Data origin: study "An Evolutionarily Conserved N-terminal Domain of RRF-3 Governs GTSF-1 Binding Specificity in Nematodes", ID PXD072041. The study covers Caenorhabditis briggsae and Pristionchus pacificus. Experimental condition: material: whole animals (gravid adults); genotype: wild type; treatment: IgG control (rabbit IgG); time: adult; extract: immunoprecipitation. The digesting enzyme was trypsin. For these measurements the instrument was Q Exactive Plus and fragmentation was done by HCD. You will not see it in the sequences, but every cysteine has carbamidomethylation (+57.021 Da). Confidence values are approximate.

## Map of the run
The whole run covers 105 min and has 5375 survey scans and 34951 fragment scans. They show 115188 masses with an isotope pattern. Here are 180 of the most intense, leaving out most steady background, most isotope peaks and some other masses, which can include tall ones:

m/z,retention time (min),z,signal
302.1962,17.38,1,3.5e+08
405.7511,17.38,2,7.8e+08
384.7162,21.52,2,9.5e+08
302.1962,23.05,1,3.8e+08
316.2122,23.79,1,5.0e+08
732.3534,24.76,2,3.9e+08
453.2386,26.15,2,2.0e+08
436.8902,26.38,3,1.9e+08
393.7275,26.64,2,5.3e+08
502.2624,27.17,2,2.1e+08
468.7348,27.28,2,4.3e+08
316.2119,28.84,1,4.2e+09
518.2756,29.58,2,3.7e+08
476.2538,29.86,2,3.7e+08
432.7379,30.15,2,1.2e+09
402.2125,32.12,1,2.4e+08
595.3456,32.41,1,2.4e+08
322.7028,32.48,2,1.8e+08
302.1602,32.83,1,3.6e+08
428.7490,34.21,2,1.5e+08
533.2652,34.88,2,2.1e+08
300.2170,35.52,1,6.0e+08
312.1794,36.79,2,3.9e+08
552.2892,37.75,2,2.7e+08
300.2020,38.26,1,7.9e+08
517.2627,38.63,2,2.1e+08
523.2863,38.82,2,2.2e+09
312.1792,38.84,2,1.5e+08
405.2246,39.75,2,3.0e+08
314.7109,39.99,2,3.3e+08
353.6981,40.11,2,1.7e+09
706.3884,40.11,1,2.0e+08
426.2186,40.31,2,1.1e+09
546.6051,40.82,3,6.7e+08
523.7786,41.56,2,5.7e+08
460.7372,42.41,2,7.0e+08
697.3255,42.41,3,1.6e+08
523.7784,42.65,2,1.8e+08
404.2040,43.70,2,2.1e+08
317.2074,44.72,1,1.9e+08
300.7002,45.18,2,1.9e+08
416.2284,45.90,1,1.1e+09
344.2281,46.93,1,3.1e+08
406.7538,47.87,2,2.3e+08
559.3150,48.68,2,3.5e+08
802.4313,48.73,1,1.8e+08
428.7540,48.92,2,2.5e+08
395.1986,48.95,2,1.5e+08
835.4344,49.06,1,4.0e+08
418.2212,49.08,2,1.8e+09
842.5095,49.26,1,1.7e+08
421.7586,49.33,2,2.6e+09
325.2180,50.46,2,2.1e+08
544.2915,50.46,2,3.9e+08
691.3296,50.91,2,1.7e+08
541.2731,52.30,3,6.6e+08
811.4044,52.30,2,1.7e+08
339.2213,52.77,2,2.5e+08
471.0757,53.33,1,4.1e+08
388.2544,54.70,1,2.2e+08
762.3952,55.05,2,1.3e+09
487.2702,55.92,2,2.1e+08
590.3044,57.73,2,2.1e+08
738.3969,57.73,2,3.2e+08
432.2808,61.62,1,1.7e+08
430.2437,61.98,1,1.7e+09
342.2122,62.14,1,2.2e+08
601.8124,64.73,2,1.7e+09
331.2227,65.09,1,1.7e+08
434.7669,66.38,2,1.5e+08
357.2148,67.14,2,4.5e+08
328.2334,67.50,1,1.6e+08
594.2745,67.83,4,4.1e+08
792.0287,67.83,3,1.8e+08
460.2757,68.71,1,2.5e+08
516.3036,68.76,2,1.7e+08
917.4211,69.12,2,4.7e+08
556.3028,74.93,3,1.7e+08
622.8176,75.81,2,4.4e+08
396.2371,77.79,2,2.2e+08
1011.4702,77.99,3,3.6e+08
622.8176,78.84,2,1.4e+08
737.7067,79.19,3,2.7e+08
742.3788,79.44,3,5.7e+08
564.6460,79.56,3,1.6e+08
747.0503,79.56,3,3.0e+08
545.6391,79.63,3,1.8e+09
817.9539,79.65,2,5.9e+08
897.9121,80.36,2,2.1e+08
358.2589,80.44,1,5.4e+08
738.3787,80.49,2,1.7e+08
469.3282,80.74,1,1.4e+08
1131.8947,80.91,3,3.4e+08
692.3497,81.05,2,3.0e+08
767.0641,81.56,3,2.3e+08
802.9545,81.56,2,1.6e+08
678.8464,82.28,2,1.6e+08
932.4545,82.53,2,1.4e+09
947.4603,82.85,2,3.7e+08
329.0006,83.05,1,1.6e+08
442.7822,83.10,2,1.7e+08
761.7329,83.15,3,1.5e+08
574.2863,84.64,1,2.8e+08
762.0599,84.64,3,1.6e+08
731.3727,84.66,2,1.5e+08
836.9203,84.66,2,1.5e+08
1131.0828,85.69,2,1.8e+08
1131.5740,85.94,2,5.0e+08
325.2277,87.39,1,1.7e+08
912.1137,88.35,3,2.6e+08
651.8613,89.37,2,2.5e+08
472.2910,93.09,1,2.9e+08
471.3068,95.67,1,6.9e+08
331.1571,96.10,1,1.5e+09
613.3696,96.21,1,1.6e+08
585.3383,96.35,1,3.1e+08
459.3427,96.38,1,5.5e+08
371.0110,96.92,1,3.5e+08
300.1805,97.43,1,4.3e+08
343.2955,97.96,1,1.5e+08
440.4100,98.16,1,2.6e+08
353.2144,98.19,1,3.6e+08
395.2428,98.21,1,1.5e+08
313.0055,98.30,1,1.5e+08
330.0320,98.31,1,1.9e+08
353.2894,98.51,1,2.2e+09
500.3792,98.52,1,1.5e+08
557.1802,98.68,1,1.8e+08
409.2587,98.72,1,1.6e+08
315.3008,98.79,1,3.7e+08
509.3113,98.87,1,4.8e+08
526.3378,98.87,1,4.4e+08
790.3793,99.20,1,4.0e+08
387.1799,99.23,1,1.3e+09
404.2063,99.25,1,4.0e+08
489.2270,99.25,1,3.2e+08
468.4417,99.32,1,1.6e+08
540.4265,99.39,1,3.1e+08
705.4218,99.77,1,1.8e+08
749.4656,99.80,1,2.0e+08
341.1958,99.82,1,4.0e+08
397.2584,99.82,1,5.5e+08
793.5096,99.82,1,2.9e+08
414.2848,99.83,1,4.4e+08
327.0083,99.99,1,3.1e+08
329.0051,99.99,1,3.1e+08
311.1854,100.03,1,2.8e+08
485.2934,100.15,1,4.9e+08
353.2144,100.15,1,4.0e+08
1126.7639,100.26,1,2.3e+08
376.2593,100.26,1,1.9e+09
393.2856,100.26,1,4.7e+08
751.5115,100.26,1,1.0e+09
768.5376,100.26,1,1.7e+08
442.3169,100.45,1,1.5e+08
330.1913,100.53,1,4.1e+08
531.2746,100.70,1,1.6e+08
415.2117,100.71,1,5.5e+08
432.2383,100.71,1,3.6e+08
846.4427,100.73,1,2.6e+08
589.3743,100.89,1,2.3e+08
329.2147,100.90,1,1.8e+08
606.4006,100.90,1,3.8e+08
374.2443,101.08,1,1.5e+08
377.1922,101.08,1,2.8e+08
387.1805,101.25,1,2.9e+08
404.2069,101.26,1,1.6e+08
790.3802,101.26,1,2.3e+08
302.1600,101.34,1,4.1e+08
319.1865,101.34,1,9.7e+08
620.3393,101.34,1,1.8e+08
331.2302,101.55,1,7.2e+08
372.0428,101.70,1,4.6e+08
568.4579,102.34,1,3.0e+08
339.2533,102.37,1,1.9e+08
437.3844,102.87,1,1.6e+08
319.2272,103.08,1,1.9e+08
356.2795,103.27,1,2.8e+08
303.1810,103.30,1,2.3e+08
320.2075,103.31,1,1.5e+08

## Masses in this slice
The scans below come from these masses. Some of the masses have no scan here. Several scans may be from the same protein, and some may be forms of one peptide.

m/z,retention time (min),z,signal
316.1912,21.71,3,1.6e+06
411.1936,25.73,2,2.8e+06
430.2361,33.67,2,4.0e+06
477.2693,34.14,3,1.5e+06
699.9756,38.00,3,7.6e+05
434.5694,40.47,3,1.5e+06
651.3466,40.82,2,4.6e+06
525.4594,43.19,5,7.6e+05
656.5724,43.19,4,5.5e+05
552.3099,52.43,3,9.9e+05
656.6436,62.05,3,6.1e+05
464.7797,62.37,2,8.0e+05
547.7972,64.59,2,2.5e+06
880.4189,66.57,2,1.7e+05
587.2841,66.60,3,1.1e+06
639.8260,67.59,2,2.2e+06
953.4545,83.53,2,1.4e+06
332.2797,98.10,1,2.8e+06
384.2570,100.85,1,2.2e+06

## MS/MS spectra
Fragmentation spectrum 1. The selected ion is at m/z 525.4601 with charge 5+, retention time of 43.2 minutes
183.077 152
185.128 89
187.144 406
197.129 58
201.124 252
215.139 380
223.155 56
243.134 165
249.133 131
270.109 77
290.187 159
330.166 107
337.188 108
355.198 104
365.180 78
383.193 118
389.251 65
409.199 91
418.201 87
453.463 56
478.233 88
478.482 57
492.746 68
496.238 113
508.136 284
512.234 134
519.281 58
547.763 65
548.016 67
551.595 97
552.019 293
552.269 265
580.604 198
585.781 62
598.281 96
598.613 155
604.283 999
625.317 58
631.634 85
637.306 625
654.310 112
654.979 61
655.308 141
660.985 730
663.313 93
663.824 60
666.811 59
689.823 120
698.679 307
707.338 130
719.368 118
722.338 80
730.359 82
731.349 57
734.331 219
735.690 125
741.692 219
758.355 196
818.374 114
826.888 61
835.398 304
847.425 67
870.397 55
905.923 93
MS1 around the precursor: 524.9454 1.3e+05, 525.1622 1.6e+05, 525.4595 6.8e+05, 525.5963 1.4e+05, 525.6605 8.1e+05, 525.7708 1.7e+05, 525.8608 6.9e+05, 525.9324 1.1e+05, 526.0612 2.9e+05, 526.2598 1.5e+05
Assignments:
mz,ion
389.251,y3
719.368,y6
847.425,y7
492.746,y8++
585.781,y10++
654.310,y11++
689.823,y12++
758.355,y13++
826.888,y14++
551.595,y14+++
870.397,y15++
580.604,y15+++
905.923,y16++
604.283,y16+++
637.306,y17+++
660.985,y18+++
698.679,y19+++
741.692,y20+++
818.374,y14-NH3++
183.077,b2-H2O
270.109,b3-H2O
383.193,b4-H2O
512.234,b5-H2O
625.317,b6-H2O
185.128,internal LA
187.144,internal TL-CO
197.129,internal TL-H2O
201.124,internal SL
215.139,internal TL
243.134,internal LE
330.166,internal SLE
Candidate sequences:
  EASLELAVASHHAHGEHQNSETLR | secure, 99%
Source protein: FXNA-like protease (WBGene00092645, A0A2A6CW50, Pristionchus pacificus)

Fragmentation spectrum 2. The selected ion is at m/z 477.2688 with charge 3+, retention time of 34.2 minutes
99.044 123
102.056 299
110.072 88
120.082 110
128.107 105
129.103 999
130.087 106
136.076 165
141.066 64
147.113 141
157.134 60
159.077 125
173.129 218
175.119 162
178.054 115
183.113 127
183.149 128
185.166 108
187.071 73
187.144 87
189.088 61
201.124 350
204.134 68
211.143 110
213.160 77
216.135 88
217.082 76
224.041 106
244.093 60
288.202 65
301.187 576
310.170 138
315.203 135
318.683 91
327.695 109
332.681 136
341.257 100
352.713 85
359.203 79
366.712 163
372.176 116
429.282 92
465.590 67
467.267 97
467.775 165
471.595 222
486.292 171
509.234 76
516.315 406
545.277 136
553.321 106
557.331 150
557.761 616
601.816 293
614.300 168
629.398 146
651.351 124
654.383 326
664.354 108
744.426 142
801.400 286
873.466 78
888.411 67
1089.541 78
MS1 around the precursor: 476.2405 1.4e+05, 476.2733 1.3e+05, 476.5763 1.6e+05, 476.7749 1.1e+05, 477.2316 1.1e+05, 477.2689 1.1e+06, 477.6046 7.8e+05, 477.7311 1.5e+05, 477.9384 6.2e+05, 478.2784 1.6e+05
Assignments:
mz,ion
147.113,y1
204.134,y2
301.187,y3
429.282,y4
516.315,y5
629.398,y6
315.203,y6++
744.426,y7
873.466,y8
1089.541,y10
545.277,y10++
601.816,y11++
651.351,y12++
341.257,b3
557.331,b5
801.400,b7
129.103,y1-H2O
130.087,y1-NH3
211.143,b2-NH3
471.595,precursor-NH3+++
102.056,imm(E)
Candidate sequences:
  KVLSEEDLSKPGK | secure, 99%
Source protein: FXNA-like protease (WBGene00092645, A0A2A6CW50, Pristionchus pacificus)

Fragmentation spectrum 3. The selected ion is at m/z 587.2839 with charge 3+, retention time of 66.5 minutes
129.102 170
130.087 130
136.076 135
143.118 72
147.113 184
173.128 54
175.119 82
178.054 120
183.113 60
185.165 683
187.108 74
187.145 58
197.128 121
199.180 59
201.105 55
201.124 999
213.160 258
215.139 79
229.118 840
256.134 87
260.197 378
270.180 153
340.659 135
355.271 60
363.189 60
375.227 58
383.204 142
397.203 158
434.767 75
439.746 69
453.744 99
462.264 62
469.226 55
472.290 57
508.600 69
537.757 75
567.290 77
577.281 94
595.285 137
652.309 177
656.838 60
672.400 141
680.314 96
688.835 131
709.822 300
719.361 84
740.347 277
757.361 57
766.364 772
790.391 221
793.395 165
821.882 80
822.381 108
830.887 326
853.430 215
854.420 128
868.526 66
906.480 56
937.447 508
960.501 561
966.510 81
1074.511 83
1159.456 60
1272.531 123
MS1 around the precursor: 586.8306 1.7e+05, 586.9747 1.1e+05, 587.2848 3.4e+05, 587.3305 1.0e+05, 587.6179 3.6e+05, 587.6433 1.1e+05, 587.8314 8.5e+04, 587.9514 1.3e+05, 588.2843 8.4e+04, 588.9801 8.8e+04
Assignments:
mz,ion
147.113,y1
260.197,y2
375.227,y3
937.447,y8
469.226,y8++
1074.511,y9
537.757,y9++
652.309,y11++
709.822,y12++
766.364,y13++
830.887,y14++
229.118,b2
129.102,y1-H2O
130.087,y1-NH3
822.381,y7-H2O
757.361,y13-H2O++
821.882,y14-H2O++
201.124,a2
Candidate sequences:
  VEIDTQHPTGCFDLK | secure, 99%
Source protein: FXNA-like protease (WBGene00092645, A0A2A6CW50, Pristionchus pacificus)

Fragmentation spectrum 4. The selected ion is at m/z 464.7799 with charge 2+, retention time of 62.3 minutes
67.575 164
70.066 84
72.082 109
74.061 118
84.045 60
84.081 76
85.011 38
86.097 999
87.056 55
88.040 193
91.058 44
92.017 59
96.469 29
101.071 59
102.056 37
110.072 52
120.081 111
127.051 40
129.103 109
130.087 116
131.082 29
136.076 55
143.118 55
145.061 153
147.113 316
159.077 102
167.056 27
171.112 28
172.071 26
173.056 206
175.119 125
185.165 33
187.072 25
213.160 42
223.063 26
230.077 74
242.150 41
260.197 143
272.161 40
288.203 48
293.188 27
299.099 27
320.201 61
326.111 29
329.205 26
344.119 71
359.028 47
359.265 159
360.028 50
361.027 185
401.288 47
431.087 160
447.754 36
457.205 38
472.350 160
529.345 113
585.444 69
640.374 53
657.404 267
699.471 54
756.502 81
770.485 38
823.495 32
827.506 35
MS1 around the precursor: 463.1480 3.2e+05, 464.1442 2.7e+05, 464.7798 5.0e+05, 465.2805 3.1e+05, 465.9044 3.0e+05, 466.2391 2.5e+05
Assignments:
mz,ion
147.113,y1
260.197,y2
359.265,y3
472.350,y4
699.471,y6
756.502,y7
173.056,b2
230.077,b3
344.119,b4
457.205,b5
129.103,y1-H2O
130.087,y1-NH3
326.111,b4-H2O
88.040,a1
145.061,a2
172.071,internal GN
185.165,internal IV-CO
213.160,internal IV
72.082,imm(V)
84.081,imm(K-NH3)
86.097,imm(L/I)
87.056,imm(N)
Candidate sequences:
  DGGNIIVIK | probable, 90%
Source protein: Immunoglobulin (WBGene00105373, A0A2A6BCH4, Pristionchus pacificus)

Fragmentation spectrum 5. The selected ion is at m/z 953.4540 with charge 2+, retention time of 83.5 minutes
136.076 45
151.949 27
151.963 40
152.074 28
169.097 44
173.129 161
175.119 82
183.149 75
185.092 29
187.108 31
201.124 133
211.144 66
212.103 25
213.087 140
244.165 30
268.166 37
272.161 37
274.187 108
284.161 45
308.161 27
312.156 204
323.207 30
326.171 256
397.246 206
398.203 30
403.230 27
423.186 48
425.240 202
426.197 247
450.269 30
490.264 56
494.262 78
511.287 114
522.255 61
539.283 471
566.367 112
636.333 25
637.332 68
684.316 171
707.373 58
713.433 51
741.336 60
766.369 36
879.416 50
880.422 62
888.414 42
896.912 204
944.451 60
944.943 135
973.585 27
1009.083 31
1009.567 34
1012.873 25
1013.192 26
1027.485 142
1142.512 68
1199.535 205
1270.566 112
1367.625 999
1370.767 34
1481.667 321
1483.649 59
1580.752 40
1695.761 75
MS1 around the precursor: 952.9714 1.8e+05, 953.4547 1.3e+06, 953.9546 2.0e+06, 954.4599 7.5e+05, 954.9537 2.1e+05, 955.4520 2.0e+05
Assignments:
mz,ion
175.119,y1
274.187,y2
403.230,y3
490.264,y4
637.332,y5
766.369,y6
880.422,y7
1027.485,y8
1142.512,y9
1199.535,y10
1270.566,y11
1367.625,y12
684.316,y12++
1481.667,y13
741.336,y13++
1695.761,y15
896.912,y16++
211.144,b2
326.171,b3
425.240,b4
539.283,b5
636.333,b6
707.373,b7
879.416,b9
308.161,b3-H2O
522.255,b5-NH3
183.149,a2
397.246,a4
511.287,a5
944.451,precursor-H2O++
944.943,precursor-NH3++
169.097,internal PA
185.092,internal PD-CO
212.103,internal NP
213.087,internal PD
312.156,internal PDV
426.197,internal PDVN
Candidate sequences:
  LPDVNPAGDFNEFSEVR | secure, 99%
Source protein: FXNA-like protease (WBGene00092645, A0A2A6CW50, Pristionchus pacificus)

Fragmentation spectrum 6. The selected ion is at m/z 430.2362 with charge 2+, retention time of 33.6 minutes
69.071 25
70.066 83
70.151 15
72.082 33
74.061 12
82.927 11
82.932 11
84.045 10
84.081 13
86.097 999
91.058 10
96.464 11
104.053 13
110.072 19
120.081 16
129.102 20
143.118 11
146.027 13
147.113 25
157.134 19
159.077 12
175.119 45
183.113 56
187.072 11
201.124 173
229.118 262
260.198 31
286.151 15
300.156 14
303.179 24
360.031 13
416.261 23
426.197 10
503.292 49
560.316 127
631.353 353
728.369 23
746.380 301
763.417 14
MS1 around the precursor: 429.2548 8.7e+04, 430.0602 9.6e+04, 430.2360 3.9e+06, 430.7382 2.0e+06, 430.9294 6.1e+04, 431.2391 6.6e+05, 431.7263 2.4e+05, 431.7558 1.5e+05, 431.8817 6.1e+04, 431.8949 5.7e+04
Assignments:
mz,ion
175.119,y1
303.179,y2
416.261,y3
503.292,y4
560.316,y5
631.353,y6
746.380,y7
229.118,b2
300.156,b3
286.151,y2-NH3
728.369,y7-H2O
426.197,b5-H2O
201.124,a2
159.077,internal DA-CO
187.072,internal DA
84.045,imm(Q-NH3)
86.097,imm(L/I)
Candidate sequences:
  IDAGSIQR | secure, 99%
Source protein: FXNA-like protease (WBGene00092645, A0A2A6CW50, Pristionchus pacificus)

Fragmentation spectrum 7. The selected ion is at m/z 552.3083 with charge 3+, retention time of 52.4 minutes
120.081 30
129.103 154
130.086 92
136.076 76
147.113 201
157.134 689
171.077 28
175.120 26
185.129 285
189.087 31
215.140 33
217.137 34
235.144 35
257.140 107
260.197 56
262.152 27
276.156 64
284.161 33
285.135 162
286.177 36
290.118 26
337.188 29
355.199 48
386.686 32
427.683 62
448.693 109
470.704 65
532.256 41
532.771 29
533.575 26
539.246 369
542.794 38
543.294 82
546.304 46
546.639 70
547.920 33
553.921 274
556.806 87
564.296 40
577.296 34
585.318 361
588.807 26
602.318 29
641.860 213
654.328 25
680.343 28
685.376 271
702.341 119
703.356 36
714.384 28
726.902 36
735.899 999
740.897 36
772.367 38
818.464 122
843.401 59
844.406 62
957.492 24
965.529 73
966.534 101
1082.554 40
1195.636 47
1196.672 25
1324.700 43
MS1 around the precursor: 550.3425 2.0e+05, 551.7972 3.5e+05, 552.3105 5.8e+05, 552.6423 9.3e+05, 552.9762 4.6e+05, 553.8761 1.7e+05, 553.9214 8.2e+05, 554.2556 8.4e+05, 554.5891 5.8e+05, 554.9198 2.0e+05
Assignments:
mz,ion
147.113,y1
276.156,y2
556.806,y11++
585.318,y12++
641.860,y13++
685.376,y14++
735.899,y15++
185.129,b2
286.177,b3
1195.636,b13
129.103,y1-H2O
130.086,y1-NH3
726.902,y15-H2O++
355.199,b4-H2O
157.134,a2
546.304,precursor-H2O+++
546.639,precursor-NH3+++
171.077,internal TS-H2O
189.087,internal TS
215.140,internal IT
Candidate sequences:
  AITSLGPRPSGSAALEK | probable, 95%
Source protein: FXNA-like protease (WBGene00092645, A0A2A6CW50, Pristionchus pacificus)

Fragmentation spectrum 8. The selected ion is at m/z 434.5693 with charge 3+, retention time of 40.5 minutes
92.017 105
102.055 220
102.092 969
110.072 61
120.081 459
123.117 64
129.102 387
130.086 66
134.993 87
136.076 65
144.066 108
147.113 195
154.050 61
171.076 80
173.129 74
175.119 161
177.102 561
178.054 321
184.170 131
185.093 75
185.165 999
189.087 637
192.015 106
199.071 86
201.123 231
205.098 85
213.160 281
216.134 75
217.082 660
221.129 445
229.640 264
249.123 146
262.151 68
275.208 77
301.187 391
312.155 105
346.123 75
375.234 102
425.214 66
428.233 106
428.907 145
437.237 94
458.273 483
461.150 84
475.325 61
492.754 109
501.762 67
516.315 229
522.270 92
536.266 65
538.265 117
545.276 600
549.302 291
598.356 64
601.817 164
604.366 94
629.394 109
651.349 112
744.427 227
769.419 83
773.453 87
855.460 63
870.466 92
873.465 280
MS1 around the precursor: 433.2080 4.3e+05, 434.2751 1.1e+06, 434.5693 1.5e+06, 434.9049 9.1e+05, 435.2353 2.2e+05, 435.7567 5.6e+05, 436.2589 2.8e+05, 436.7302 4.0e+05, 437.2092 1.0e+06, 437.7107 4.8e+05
Compared with scan 2, this peptide measures about 128.10 Da lighter. Recurring here: scan 2's y1, y3, y5, y6, y7, y8, y10++ and y11++. Shifted by that mass: scan 2's b3 to 213.160 (b2 here).
Assignments:
mz,ion
147.113,y1
301.187,y3
516.315,y5
629.394,y6
744.427,y7
873.465,y8
437.237,y8++
501.762,y9++
545.276,y10++
601.817,y11++
213.160,b2
129.102,y1-H2O
130.086,y1-NH3
855.460,y8-H2O
428.233,y8-H2O++
536.266,y10-H2O++
185.165,a2
651.349,precursor++
346.123,internal SEE
461.150,internal SEED
102.055,imm(E)
Candidate sequences:
  VLSEEDLSKPGK | secure, 99%
Source protein: FXNA-like protease (WBGene00092645, A0A2A6CW50, Pristionchus pacificus)

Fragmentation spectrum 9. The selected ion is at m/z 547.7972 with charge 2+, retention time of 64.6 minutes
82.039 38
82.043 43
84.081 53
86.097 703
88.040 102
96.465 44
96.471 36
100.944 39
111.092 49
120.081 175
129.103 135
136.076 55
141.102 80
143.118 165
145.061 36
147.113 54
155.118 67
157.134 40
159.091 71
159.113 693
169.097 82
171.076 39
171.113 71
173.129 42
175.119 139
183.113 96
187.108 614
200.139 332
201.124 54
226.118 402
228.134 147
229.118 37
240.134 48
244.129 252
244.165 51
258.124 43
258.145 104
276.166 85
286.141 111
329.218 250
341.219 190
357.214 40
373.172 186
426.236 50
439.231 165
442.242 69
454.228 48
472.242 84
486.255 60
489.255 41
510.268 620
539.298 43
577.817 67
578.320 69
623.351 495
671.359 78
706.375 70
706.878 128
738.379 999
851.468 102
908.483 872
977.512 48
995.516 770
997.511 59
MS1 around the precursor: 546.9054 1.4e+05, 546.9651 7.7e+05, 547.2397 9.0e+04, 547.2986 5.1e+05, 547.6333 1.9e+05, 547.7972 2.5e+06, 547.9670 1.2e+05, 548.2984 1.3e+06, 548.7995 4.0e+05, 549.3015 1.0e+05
Assignments:
mz,ion
175.119,y1
276.166,y2
439.231,y3
510.268,y4
623.351,y5
738.379,y6
851.468,y7
426.236,y7++
908.483,y8
995.516,y9
187.108,b2
244.129,b3
357.214,b4
472.242,b5
977.512,y9-H2O
489.255,y9-H2O++
169.097,b2-H2O
226.118,b3-H2O
454.228,b5-H2O
159.113,a2
329.218,a4
143.118,internal GL-CO
145.061,internal SG
171.113,internal GL
201.124,internal LD-CO
229.118,internal LD
240.134,internal SGL-H2O
258.145,internal SGL
286.141,internal GLD
373.172,internal SGLD
86.097,imm(L/I)
88.040,imm(D)
136.076,imm(Y)
Candidate sequences:
  VSGLDIAYTR | secure, 99%
Source protein: FXNA-like protease (WBGene00092645, A0A2A6CW50, Pristionchus pacificus)

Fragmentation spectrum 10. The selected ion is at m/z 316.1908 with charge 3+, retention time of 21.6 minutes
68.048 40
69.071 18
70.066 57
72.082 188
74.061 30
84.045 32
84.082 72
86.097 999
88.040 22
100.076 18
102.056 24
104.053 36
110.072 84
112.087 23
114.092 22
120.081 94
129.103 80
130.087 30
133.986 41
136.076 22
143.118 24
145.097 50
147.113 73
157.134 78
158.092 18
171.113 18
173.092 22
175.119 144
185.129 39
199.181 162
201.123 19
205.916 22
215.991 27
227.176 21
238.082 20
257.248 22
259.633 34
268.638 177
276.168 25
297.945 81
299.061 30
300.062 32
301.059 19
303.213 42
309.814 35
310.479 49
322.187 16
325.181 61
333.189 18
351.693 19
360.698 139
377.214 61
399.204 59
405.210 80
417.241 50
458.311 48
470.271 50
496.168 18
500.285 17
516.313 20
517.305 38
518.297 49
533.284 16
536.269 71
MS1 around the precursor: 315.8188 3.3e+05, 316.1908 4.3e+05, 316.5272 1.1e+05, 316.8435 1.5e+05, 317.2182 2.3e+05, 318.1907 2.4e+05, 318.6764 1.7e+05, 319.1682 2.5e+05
Assignments:
mz,ion
175.119,y1
536.269,y4
268.638,y4++
325.181,y5++
360.698,y6++
417.241,y7++
227.176,b2
158.092,y1-NH3
259.633,y4-H2O++
351.693,y6-H2O++
199.181,a2
157.134,internal IA-CO
185.129,internal IA
322.187,internal ALH
86.097,imm(L/I)
110.072,imm(H)
112.087,imm(R-NH3)
Candidate sequences:
  LIALHSHR | secure, 99%
Source protein: FXNA-like protease (WBGene00092645, A0A2A6CW50, Pristionchus pacificus)

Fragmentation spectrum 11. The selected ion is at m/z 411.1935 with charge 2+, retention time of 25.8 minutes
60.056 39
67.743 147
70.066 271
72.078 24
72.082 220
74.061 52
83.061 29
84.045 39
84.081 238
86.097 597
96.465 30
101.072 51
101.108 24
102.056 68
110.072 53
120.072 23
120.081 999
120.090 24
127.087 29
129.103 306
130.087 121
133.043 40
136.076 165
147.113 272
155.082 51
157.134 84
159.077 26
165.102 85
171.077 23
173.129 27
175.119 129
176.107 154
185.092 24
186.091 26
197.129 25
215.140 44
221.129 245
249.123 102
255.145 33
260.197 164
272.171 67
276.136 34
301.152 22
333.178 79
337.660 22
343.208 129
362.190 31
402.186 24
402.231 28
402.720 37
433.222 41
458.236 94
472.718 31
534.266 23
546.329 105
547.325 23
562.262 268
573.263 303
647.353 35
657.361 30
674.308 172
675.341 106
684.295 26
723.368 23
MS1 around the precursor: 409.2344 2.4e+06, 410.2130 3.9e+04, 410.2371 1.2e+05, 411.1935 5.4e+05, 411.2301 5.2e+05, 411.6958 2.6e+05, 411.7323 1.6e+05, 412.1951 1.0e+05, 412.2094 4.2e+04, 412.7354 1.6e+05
Assignments:
mz,ion
175.119,y1
272.171,y2
343.208,y3
458.236,y4
573.263,y5
674.308,y6
337.660,y6++
249.123,b2
255.145,y2-NH3
221.129,a2
402.186,precursor-H2O++
70.066,imm(P)
74.061,imm(T)
120.081,imm(F)
Candidate sequences:
  FTDDAPR | secure, 99%
Source protein: FXNA-like protease (WBGene00092645, A0A2A6CW50, Pristionchus pacificus)

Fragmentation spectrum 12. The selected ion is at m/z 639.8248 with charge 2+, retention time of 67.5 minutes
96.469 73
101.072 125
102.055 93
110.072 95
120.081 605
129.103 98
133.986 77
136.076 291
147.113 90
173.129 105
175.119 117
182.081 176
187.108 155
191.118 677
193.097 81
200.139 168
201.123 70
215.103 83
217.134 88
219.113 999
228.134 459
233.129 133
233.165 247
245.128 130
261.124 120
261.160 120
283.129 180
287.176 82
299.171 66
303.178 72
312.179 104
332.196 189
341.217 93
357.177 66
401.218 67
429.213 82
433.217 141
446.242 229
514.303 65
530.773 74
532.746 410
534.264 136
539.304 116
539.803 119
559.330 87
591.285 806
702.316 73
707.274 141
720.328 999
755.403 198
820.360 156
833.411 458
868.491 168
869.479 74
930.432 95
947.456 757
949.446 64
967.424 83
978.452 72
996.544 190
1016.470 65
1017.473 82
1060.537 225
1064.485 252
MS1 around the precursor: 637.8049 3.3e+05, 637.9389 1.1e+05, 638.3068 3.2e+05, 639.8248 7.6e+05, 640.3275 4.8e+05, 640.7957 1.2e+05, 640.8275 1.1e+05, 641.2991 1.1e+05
Assignments:
mz,ion
175.119,y1
433.217,y5
534.264,y6
591.285,y7
720.328,y8
833.411,y9
947.456,y10
1060.537,y11
530.773,y11++
219.113,b2
332.196,b3
446.242,b4
559.330,b5
702.316,y8-H2O
930.432,y10-NH3
429.213,b4-NH3
191.118,a2
200.139,internal IN-CO
228.134,internal IN
233.165,internal FI-CO
261.160,internal FI
341.217,internal INL
357.177,internal NLE
102.055,imm(E)
120.081,imm(F)
Candidate sequences:
  AFINLEGTGSGGR | secure, 99%
Source protein: FXNA-like protease (WBGene00092645, A0A2A6CW50, Pristionchus pacificus)

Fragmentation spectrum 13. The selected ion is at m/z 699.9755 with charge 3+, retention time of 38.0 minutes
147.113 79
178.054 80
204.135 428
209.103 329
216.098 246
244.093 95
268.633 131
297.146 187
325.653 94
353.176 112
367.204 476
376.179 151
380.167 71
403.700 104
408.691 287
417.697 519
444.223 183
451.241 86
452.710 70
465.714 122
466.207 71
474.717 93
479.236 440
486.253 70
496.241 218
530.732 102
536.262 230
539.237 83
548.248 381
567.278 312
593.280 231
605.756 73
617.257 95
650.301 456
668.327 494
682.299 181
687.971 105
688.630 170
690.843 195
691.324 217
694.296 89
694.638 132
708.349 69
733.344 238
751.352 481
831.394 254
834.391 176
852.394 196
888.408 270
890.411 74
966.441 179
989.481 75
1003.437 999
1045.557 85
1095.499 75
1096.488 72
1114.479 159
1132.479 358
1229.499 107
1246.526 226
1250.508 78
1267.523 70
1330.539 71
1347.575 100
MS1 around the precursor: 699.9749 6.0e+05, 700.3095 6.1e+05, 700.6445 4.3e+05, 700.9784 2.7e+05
Assignments:
mz,ion
147.113,y1
204.135,y2
367.204,y3
496.241,y4
567.278,y5
668.327,y6
831.394,y7
888.408,y8
1003.437,y9
1132.479,y10
1246.526,y11
1347.575,y12
209.103,b2
380.167,b5
479.236,b6
536.262,b7
268.633,b7++
593.280,b8
297.146,b8++
650.301,b9
325.653,b9++
751.352,b10
376.179,b10++
852.394,b11
966.441,b12
1095.499,b13
548.248,b13++
605.756,b14++
1267.523,b15
1114.479,y10-H2O
1229.499,y11-NH3
1330.539,y12-NH3
733.344,b10-H2O
834.391,b11-H2O
417.697,b11-H2O++
474.717,b12-H2O++
539.237,b13-H2O++
1250.508,b15-NH3
451.241,a6
694.296,precursor-NH3+++
216.098,internal TN
244.093,internal NE
Candidate sequences:
  HAGGGVGGGTTNEN(deam)GYTAEYGK | secure, 99%
Source protein: FXNA-like protease (WBGene00092645, A0A2A6CW50, Pristionchus pacificus)

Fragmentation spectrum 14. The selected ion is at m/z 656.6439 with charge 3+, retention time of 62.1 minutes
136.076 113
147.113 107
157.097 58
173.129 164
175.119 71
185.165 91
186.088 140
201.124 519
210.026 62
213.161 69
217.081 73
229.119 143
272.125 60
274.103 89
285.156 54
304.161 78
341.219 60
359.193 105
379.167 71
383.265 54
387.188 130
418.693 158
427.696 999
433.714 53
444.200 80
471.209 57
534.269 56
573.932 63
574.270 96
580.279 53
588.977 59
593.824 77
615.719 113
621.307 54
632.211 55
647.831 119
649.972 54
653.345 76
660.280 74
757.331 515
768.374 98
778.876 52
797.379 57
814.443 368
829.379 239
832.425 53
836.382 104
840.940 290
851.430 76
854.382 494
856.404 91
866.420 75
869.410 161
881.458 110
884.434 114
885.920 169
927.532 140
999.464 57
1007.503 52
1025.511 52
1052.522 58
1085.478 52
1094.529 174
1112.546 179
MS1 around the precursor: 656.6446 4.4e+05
Assignments:
mz,ion
147.113,y1
444.200,y3
660.280,y5
757.331,y6
379.167,y6++
854.382,y7
427.696,y7++
471.209,y8++
1085.478,y10
869.410,y16++
229.119,b2
534.269,b5
621.307,b6
768.374,b7
881.458,b8
1025.511,b10
1112.546,b11
836.382,y7-H2O
418.693,y7-H2O++
1007.503,b10-H2O
1094.529,b11-H2O
201.124,a2
649.972,precursor-H2O+++
217.081,internal TD
653.345,internal PAHSFL
Candidate sequences:
  DLPAHSFLSGSPPTDCHK as its M+2 isotope | secure, 99%
Source protein: FXNA-like protease (WBGene00092645, A0A2A6CW50, Pristionchus pacificus)

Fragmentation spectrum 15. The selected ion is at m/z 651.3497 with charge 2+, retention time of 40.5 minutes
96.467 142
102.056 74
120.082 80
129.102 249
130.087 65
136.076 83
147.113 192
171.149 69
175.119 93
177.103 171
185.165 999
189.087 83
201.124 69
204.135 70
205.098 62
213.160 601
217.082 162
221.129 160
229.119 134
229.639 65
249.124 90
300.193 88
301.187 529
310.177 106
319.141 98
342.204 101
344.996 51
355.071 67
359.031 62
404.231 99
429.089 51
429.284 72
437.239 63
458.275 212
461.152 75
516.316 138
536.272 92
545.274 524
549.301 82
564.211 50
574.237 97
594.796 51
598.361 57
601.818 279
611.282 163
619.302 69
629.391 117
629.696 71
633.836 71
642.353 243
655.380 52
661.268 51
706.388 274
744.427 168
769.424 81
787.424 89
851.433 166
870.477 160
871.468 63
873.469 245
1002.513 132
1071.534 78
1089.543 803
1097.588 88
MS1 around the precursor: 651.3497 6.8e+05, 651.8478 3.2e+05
Same neutral mass as scan 8, in a different charge state and at about the same time. Shared peaks include scan 8's y1, y3, y5, y7, y8, y8++, y10++ and y11++.
Assignments:
mz,ion
147.113,y1
204.135,y2
301.187,y3
429.284,y4
516.316,y5
744.427,y7
873.469,y8
437.239,y8++
1002.513,y9
1089.543,y10
545.274,y10++
601.818,y11++
213.160,b2
300.193,b3
129.102,y1-H2O
130.087,y1-NH3
1071.534,y10-H2O
536.272,y10-H2O++
185.165,a2
642.353,precursor-H2O++
189.087,internal SE-CO
201.124,internal LS
217.082,internal SE
229.119,internal DL
461.152,internal SEED
102.056,imm(E)
Candidate sequences:
  VLSEEDLSKPGK | secure, 99%
Source protein: FXNA-like protease (WBGene00092645, A0A2A6CW50, Pristionchus pacificus)

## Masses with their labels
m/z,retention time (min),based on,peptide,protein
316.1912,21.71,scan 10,LIALHSHR,FXNA-like protease (A0A2A6CW50)
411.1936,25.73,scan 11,FTDDAPR,FXNA-like protease (A0A2A6CW50)
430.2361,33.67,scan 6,IDAGSIQR,FXNA-like protease (A0A2A6CW50)
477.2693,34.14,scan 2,KVLSEEDLSKPGK,FXNA-like protease (A0A2A6CW50)
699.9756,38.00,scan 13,HAGGGVGGGTTNEN(deam)GYTAEYGK,FXNA-like protease (A0A2A6CW50)
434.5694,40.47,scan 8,VLSEEDLSKPGK,FXNA-like protease (A0A2A6CW50)
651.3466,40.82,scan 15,VLSEEDLSKPGK,FXNA-like protease (A0A2A6CW50)
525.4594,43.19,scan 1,EASLELAVASHHAHGEHQNSETLR,FXNA-like protease (A0A2A6CW50)
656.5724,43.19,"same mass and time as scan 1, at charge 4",EASLELAVASHHAHGEHQNSETLR,FXNA-like protease (A0A2A6CW50)
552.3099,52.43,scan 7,AITSLGPRPSGSAALEK,FXNA-like protease (A0A2A6CW50)
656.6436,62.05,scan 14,DLPAHSFLSGSPPTDCHK as its M+2 isotope,FXNA-like protease (A0A2A6CW50)
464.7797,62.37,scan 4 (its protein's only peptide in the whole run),DGGNIIVIK,Immunoglobulin (A0A2A6BCH4) (rests on one peptide)
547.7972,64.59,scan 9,VSGLDIAYTR,FXNA-like protease (A0A2A6CW50)
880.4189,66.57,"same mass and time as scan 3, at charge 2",VEIDTQHPTGCFDLK,FXNA-like protease (A0A2A6CW50)
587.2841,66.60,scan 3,VEIDTQHPTGCFDLK,FXNA-like protease (A0A2A6CW50)
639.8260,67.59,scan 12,AFINLEGTGSGGR,FXNA-like protease (A0A2A6CW50)
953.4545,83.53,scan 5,LPDVNPAGDFNEFSEVR,FXNA-like protease (A0A2A6CW50)
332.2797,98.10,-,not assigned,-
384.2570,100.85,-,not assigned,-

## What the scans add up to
- Scans 1, 2, 3, 5, 6, 7, 8, 9, 10, 11, 12, 13, 14 and 15: 13 peptides of FXNA-like protease (WBGene00092645, A0A2A6CW50, Pristionchus pacificus). These scans cover residues 427-448, 486-502, 509-525, 550-564, 667-679, 733-742, 757-764, 775-787, 1033-1039, 1043-1050, 1078-1095 and 1226-1249 of its 1287 residues.